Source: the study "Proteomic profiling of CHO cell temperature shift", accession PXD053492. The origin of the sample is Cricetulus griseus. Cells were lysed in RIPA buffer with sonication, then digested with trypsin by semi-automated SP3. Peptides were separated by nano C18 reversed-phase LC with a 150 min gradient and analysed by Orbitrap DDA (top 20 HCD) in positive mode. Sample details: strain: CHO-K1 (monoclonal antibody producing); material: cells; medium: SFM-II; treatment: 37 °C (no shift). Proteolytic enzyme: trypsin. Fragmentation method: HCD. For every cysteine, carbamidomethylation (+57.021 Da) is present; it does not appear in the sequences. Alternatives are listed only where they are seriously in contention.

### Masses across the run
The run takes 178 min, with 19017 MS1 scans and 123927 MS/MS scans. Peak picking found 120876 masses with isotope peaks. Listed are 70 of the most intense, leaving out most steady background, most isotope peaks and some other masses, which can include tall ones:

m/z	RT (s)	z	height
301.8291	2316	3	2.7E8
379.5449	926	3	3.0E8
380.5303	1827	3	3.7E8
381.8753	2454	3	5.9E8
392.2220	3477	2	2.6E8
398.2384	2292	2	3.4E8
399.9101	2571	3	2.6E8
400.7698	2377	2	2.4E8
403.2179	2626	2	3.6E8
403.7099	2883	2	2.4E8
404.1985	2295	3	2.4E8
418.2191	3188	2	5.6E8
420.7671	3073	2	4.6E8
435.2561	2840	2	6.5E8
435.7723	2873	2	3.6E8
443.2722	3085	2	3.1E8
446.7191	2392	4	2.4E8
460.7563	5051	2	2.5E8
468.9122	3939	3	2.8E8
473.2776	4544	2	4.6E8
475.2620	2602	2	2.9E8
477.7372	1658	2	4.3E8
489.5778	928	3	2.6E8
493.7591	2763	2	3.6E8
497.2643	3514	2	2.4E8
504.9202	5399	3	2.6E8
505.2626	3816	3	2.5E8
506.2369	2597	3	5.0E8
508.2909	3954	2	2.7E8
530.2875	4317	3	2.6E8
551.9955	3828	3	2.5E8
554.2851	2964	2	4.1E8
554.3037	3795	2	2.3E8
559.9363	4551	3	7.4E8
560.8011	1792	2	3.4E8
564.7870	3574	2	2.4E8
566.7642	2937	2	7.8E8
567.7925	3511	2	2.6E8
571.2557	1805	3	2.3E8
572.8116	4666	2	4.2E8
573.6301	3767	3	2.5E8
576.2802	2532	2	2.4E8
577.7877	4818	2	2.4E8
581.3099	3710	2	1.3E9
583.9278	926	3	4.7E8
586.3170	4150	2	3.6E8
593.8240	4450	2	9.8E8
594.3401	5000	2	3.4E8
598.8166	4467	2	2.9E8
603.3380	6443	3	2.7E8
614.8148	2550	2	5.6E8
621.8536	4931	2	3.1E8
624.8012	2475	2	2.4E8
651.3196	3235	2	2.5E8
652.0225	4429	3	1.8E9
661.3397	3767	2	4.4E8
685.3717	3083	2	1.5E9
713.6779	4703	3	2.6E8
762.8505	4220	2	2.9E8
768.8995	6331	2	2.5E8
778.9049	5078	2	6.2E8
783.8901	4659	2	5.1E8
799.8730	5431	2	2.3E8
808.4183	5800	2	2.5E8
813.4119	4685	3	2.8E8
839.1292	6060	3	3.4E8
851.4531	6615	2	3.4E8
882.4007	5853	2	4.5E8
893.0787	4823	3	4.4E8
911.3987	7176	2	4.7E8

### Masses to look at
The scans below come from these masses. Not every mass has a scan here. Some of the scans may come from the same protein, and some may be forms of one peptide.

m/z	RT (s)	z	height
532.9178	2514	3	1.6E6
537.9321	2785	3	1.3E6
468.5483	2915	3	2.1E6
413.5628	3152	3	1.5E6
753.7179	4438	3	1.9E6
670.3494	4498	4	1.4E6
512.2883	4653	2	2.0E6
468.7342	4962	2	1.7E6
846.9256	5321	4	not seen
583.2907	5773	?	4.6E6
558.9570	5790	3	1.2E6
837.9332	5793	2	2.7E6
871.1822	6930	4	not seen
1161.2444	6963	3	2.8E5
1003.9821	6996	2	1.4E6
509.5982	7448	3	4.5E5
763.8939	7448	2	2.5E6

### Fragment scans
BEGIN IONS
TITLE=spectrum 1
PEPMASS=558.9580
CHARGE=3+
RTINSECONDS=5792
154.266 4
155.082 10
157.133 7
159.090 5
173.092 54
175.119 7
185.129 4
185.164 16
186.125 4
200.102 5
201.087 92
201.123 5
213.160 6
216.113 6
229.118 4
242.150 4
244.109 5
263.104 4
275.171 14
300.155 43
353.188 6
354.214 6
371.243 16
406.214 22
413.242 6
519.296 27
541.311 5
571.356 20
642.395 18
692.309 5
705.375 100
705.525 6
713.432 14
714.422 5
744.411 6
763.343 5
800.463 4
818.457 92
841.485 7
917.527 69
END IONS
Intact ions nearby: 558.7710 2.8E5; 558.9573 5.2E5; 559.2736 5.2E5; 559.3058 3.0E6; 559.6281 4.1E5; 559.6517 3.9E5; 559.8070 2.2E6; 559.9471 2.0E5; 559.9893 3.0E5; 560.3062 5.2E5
Rank 1: FDGIMQAAQAASIPVR
Confidence in the match: 90%
Also possible: none close
Protein: Hydroxymethylglutaryl-CoA lyase, mitochondrial (Hmgcl, A0A9J7FCZ1)
Peak assignments:
- y1, 175.119
- y3, 371.243
- y3²⁺, 186.125
- y5, 571.356
- y6, 642.395
- y7, 713.432
- y8, 841.485
- b2, 263.104
- b6, 692.309
- b7, 763.343
- y3-NH3, 354.214
Likely also present: AEVLWLMGAK [z=2] - b2 201.087, y3 275.171, b3 300.155, y4 406.214, b4 413.242, y5 519.296, y6 705.375, y7 818.457, y8 917.527

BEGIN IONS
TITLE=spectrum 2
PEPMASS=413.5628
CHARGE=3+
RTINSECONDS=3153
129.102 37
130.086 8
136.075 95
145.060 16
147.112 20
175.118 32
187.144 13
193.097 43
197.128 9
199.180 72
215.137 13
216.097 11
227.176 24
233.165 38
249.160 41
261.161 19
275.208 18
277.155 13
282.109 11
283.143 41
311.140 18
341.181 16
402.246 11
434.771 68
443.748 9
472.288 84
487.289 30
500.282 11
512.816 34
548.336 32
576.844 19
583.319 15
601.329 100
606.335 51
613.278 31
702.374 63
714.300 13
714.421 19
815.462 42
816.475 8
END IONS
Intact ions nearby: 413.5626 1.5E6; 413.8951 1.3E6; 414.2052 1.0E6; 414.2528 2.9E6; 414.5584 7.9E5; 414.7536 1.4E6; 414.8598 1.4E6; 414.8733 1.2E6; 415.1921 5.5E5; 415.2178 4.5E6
Rank 1: IFYITNPDKK
Confidence in the match: 99%
Also possible: none close
Protein: Endoribonuclease LACTB2 (Lactb2, A0A3L7I950)
Peak assignments:
- y1, 147.112
- y2, 275.208
- y4, 487.289
- y5, 601.329
- y6, 702.374
- y7, 815.462
- b2, 261.161
- y1-H2O, 129.102
- y1-NH3, 130.086
- y5-H2O, 583.319
- a2, 233.165
- int. PDK, 341.181
- Imm-Y, 136.075

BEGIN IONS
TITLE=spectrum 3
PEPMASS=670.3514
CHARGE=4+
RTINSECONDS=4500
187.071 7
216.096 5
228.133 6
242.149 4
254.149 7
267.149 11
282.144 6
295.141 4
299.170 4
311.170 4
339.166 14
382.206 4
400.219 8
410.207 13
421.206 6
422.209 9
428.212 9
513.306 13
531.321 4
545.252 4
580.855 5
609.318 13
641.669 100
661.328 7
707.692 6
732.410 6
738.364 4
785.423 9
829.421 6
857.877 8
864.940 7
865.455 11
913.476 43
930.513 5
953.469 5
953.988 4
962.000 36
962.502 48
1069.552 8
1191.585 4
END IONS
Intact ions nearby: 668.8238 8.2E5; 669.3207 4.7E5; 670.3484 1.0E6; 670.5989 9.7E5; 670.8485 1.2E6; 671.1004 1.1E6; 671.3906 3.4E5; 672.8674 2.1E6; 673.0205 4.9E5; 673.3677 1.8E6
Rank 1: EGIGAIGGTPPAFNRPAPGADFAPNKR
Confidence in the match: 90%
Also possible: none close
Protein: Non-POU domain-containing octamer-binding protein (Nono, A0A8C2L8F1)
Peak assignments:
- y6, 732.410
- y15²⁺, 829.421
- y16²⁺, 864.940
- y17²⁺, 913.476
- y17³⁺, 609.318
- y18²⁺, 962.000
- y18³⁺, 641.669
- y21²⁺, 1069.552
- b2, 187.071
- b5, 428.212
- b3-H2O, 282.144
- b4-H2O, 339.166
- b5-H2O, 410.207
- b9-H2O, 738.364
- a5, 400.219
- int. GGT, 216.096
- int. GIG, 228.133
- int. IGA, 242.149
- int. GIGA, 299.170
- y18²⁺ iso1, 962.502

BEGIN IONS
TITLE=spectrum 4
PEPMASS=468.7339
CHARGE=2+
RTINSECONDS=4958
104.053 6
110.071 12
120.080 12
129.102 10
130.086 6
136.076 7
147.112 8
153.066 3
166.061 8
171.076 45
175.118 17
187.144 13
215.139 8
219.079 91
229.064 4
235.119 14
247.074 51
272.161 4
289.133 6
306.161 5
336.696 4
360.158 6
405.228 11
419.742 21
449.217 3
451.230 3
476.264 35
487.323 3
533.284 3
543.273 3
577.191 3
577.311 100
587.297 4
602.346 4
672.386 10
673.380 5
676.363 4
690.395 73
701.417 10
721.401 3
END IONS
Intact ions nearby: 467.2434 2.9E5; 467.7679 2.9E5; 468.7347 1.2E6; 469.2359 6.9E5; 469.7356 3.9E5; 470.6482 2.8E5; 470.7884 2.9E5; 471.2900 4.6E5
Rank 1: DMLTAVMR
Confidence in the match: 99%
Also possible: none close
Protein: Hydroxymethylglutaryl-CoA lyase, mitochondrial (Hmgcl, A0A9J7FCZ1)
Peak assignments:
- y1, 175.118
- y2, 306.161
- y3, 405.228
- y4, 476.264
- y5, 577.311
- y6, 690.395
- b2, 247.074
- b3, 360.158
- y2-NH3, 289.133
- y6-H2O, 672.386
- y6-H2O²⁺, 336.696
- b2-H2O, 229.064
- a2, 219.079
- int. LT-CO, 187.144
- int. LT, 215.139
- int. TAV, 272.161
- Imm-M, 104.053

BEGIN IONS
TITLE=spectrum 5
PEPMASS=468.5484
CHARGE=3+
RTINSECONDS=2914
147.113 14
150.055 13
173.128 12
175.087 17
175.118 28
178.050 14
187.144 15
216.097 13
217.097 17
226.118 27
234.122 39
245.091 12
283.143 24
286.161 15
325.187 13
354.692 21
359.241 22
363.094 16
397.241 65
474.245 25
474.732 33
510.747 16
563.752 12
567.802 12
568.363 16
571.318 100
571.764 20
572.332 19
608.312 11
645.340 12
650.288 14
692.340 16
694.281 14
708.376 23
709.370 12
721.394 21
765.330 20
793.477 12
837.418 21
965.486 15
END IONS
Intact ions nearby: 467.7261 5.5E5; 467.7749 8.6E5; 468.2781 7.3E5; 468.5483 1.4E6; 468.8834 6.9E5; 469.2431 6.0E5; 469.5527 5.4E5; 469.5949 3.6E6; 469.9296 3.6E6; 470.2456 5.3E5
Rank 1: FYSAGLAYCHSK
Confidence in the match: 35%
Also possible: none of these (prob. 65%)
Protein: NADP-retinol dehydrogenase (H671_5g13949, A0A061I382), if the peptide is right
Peak assignments:
- y1, 147.113
- y6, 765.330
- b7-H2O, 692.340
- a2, 283.143

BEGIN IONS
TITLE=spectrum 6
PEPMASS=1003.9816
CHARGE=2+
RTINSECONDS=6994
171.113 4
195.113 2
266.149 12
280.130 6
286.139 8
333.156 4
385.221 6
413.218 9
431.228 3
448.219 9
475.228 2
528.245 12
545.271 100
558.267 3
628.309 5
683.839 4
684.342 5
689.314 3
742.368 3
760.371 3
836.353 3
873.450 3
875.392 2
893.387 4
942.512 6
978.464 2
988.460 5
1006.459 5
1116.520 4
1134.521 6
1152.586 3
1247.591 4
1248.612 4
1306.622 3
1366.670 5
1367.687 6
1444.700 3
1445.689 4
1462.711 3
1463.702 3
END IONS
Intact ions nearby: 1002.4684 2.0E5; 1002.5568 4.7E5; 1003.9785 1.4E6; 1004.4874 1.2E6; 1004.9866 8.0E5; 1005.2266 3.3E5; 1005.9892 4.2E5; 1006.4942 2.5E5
Rank 1: FGQAATMEGIGAIGGTPPAFN
Confidence in the match: 99%
Also possible: none close
Protein: Non-POU domain-containing octamer-binding protein (Nono, A0A8C2L8F1)
Peak assignments:
- y2, 280.130
- y4, 448.219
- y5, 545.271
- y8, 760.371
- y9, 873.450
- b3, 333.156
- b5, 475.228
- b8, 836.353
- b9, 893.387
- b10, 1006.459
- b12, 1134.521
- b13, 1247.591
- b16, 1462.711
- y5-NH3, 528.245
- y6-H2O, 628.309
- b6-H2O, 558.267
- b7-H2O, 689.314
- b10-H2O, 988.460
- b12-H2O, 1116.520
- b16-H2O, 1444.700
- b16-NH3, 1445.689
- a10, 978.464
- int. GI, 171.113
- int. PP, 195.113
- int. PPA, 266.149
- int. PPAF, 413.218
- b16 iso1, 1463.702

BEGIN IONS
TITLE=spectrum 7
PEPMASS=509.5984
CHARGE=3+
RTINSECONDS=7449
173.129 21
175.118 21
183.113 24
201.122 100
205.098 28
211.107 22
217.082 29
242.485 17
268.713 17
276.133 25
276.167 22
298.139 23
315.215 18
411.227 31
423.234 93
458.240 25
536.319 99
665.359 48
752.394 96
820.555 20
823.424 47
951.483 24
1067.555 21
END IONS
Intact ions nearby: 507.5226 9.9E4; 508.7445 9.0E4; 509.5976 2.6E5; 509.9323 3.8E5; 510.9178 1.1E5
Rank 1: EVSIFGAASELFTR
Confidence in the match: 99%
Also possible: none close
Protein: Hydroxymethylglutaryl-CoA lyase, mitochondrial (Hmgcl, A0A9J7FCZ1)
Peak assignments:
- y1, 175.118
- y2, 276.167
- y3, 423.234
- y4, 536.319
- y5, 665.359
- y6, 752.394
- y7, 823.424
- y9, 951.483
- b2-H2O, 211.107
- b3-H2O, 298.139
- b4-H2O, 411.227
- a2, 201.122
- int. FG, 205.098
- int. SE, 217.082
- int. FGA, 276.133

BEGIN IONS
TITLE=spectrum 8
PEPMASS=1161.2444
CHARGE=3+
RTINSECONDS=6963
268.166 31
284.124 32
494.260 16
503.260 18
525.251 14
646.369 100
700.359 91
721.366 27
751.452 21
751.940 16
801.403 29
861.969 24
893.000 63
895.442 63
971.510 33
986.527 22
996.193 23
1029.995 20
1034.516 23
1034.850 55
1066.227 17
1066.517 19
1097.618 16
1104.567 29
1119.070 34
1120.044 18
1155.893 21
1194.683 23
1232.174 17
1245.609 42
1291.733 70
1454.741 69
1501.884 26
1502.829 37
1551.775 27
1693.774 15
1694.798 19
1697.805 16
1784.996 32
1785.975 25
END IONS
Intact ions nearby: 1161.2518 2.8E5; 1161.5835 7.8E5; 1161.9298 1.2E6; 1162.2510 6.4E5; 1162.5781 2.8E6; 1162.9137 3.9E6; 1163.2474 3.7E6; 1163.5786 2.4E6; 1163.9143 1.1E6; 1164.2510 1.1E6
Rank 1: GAMPPAPVPTGTPAPPGPATMMPDGTLGLTPPTTER
Confidence in the match: 60%
Also possible: none of these (prob. 40%)
Protein: Non-POU domain-containing octamer-binding protein (Nono, A0A8C2L8F1), if the peptide is right
Peak assignments:
- y6, 700.359
- y7, 801.403
- y9, 971.510
- y14, 1454.741
- b6, 525.251
- b8, 721.366
- b14, 1245.609
- int. APV, 268.166

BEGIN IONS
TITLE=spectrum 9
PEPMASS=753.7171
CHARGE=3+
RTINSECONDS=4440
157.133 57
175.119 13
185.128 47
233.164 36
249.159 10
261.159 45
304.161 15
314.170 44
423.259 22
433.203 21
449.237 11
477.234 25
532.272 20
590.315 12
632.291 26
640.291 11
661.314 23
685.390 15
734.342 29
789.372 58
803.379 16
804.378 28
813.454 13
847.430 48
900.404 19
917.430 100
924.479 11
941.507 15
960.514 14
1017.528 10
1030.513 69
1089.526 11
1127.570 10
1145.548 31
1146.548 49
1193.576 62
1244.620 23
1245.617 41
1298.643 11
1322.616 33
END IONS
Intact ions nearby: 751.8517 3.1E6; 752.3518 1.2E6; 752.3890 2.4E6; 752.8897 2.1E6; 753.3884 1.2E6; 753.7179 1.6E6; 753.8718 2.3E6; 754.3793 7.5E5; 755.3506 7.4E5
Rank 1: IPHQEEIIGNGEQQYVYIK with an M+1 precursor
Confidence in the match: 95%
Also possible: none close
Protein: Endoribonuclease LACTB2 (Lactb2, A0A3L7I950)
Peak assignments:
- y3, 423.259
- y5, 685.390
- y6, 813.454
- y7, 941.507
- y9, 1127.570
- y11, 1298.643
- b6, 734.342
- b7, 847.430
- b8, 960.514
- b9, 1017.528
- y7-NH3, 924.479

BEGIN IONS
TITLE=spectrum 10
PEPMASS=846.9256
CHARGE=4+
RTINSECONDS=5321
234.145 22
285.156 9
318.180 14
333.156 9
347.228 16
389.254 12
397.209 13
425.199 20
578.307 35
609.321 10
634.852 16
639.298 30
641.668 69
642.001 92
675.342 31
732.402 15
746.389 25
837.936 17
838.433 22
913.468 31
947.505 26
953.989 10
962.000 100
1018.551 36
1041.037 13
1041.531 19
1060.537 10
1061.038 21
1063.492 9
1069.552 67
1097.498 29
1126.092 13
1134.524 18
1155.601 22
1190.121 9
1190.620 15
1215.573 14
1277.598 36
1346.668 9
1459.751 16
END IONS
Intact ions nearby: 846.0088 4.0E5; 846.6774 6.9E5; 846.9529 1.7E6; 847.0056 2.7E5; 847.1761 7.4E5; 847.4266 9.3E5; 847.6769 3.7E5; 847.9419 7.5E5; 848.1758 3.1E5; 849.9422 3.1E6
Relative to scan 3, this peptide measures about 706.30 Da heavier. Recurring here: scan 3's y6, y17²⁺, y17³⁺, y18²⁺, y18³⁺ and y21²⁺. Shifted by that mass: that scan's b5 to 1134.524 (b12 here).
Rank 1: FGQAATMEGIGAIGGTPPAFNRPAPGADFAPNKR
Confidence in the match: 90%
Also possible: none close
Protein: Non-POU domain-containing octamer-binding protein (Nono, A0A8C2L8F1)
Peak assignments:
- y6, 732.402
- y17²⁺, 913.468
- y17³⁺, 609.321
- y18²⁺, 962.000
- y18³⁺, 641.668
- y19³⁺, 675.342
- y20²⁺, 1041.037
- y21²⁺, 1069.552
- y22²⁺, 1126.092
- y24²⁺, 1190.121
- b3, 333.156
- b11, 1063.492
- b12, 1134.524
- y21-H2O²⁺, 1060.537
- y21-NH3²⁺, 1061.038
- y18³⁺ iso1, 642.001
- y20²⁺ iso1, 1041.531
- y24²⁺ iso1, 1190.620

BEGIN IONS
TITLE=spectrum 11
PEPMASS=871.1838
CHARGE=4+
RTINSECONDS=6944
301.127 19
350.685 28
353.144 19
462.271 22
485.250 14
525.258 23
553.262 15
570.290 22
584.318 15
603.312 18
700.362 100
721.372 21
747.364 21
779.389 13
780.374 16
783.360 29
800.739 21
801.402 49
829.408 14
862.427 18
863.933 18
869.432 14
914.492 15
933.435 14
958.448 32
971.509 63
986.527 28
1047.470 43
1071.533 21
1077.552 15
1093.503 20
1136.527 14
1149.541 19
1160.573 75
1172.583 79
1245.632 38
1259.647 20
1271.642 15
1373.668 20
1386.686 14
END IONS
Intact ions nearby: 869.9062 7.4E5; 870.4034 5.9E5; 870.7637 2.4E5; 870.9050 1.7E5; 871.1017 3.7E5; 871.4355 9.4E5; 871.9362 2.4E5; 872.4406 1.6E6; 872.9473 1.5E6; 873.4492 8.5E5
Rank 1: GAMPPAPVPTGTPAPPGPATMMPDGTLGLTPPTTER
Confidence in the match: 90%
Also possible: none close
Protein: Non-POU domain-containing octamer-binding protein (Nono, A0A8C2L8F1)
Peak assignments:
- y5, 603.312
- y6, 700.362
- y6²⁺, 350.685
- y7, 801.402
- y8, 914.492
- y9, 971.509
- b6, 525.258
- b8, 721.372
- b12, 1077.552
- b14, 1245.632
- y11-H2O²⁺, 584.318
- int. PPAPV, 462.271

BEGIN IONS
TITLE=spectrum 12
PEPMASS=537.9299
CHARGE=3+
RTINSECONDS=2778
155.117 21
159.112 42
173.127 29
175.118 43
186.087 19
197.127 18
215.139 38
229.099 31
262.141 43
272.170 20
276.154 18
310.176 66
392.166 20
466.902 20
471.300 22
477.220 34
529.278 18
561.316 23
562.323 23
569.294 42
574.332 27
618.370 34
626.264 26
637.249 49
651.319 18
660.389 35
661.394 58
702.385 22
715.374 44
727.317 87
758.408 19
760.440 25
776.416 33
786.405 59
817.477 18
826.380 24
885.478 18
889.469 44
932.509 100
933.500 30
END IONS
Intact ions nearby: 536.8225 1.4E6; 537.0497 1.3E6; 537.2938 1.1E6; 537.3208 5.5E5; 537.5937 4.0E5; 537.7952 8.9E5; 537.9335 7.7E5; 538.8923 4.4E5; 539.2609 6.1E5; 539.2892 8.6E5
Rank 1: RDLTTAGAVTQCYR
Confidence in the match: 80%
Also possible: none of these (prob. 20%)
Protein: 60S ribosomal protein L18a (H671_1g2638, A0A061IJV0), if the peptide is right
Peak assignments:
- y1, 175.118
- y4, 626.264
- y5, 727.317
- y6, 826.380
- b7, 715.374
- b8, 786.405
- b9, 885.478
- b5-H2O, 569.294
- a8, 758.408

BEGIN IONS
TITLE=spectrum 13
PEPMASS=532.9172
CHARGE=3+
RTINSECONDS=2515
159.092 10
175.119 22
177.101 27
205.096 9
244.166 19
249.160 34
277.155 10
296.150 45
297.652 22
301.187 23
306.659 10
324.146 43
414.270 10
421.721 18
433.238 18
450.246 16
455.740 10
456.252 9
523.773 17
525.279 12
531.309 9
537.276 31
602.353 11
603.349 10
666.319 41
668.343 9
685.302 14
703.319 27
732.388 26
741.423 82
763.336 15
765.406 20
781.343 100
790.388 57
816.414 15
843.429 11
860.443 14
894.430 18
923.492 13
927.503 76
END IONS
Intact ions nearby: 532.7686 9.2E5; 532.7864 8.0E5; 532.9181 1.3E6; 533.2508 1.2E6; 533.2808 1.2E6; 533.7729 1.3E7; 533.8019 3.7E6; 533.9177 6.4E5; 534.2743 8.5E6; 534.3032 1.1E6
Rank 1: KNVNCSIDESFQR
Confidence in the match: 99%
Also possible: none close
Protein: Hydroxymethylglutaryl-CoA lyase, mitochondrial (Hmgcl, A0A9J7FCZ1)
Peak assignments:
- y1, 175.119
- y3, 450.246
- y4, 537.276
- y5, 666.319
- y6, 781.343
- y7, 894.430
- b4, 456.252
- b6, 703.319
- y6-H2O, 763.336
- b6-H2O, 685.302
Likely also present: HWGGNVLGPK [z=2] - y2 244.166, y3 301.187, b2 324.146, y4 414.270, y8 741.423, y9 927.503

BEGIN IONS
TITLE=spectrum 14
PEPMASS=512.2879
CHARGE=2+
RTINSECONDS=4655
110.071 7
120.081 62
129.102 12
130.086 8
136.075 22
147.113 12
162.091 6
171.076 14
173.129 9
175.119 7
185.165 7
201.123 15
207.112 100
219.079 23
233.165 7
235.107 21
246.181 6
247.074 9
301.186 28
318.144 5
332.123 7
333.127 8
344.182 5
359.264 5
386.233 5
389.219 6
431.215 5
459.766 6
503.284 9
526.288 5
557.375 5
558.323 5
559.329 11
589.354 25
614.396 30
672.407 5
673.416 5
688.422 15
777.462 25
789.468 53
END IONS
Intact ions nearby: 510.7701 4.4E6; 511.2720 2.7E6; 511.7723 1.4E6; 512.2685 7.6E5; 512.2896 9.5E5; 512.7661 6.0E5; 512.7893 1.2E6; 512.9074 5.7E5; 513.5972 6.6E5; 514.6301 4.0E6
Rank 1: SFTVTELVK
Confidence in the match: 99%
Also possible: none close
Protein: Endoribonuclease LACTB2 (Lactb2, A0A3L7I950)
Peak assignments:
- y1, 147.113
- y2, 246.181
- y3, 359.264
- y5, 589.354
- y6, 688.422
- y7, 789.468
- b2, 235.107
- y1-H2O, 129.102
- y1-NH3, 130.086
- y7-H2O²⁺, 386.233
- y8-H2O²⁺, 459.766
- b3-H2O, 318.144
- a2, 207.112
- parent-H2O²⁺, 503.284
- int. TV-CO, 173.129
- int. TV, 201.123
- int. TEL, 344.182
- int. TVTE, 431.215
- Imm-F, 120.081

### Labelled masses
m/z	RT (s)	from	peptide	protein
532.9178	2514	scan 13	KNVNCSIDESFQR	Hmgcl
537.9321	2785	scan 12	RDLTTAGAVTQCYR (uncertain)	60S ribosomal protein L18a (A0A061IJV0), if the peptide is right
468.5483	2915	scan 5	FYSAGLAYCHSK (only a guess)	NADP-retinol dehydrogenase (A0A061I382), if the peptide is right
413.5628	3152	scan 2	IFYITNPDKK	Lactb2
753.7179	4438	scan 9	IPHQEEIIGNGEQQYVYIK with an M+1 precursor	Lactb2
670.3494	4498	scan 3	EGIGAIGGTPPAFNRPAPGADFAPNKR	Nono
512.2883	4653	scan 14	SFTVTELVK	Lactb2
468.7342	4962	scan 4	DMLTAVMR	Hmgcl
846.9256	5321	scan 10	FGQAATMEGIGAIGGTPPAFNRPAPGADFAPNKR	Nono
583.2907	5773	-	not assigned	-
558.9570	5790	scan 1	FDGIMQAAQAASIPVR	Hmgcl
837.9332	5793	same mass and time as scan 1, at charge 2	FDGIMQAAQAASIPVR	Hmgcl
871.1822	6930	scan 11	GAMPPAPVPTGTPAPPGPATMMPDGTLGLTPPTTER	Nono
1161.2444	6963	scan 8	GAMPPAPVPTGTPAPPGPATMMPDGTLGLTPPTTER (uncertain)	Nono, if the peptide is right
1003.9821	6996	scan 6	FGQAATMEGIGAIGGTPPAFN	Nono
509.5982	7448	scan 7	EVSIFGAASELFTR	Hmgcl
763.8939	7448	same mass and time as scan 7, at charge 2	EVSIFGAASELFTR	Hmgcl

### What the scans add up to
- Scans 1, 4, 7 and 13: 4 peptides of Hydroxymethylglutaryl-CoA lyase, mitochondrial (Hmgcl, A0A9J7FCZ1). These scans cover residues 132-174 and 225-232 of its 334 residues.
- Scans 2, 9 and 14: 3 peptides of Endoribonuclease LACTB2 (Lactb2, A0A3L7I950). These scans cover residues 109-127, 237-245 and 276-285 of its 290 residues.
- Scans 3, 6, 10 and 11: 4 peptides of Non-POU domain-containing octamer-binding protein (Nono, A0A8C2L8F1). These scans cover residues 400-469 of its 472 residues. Scan 8 may belong here too.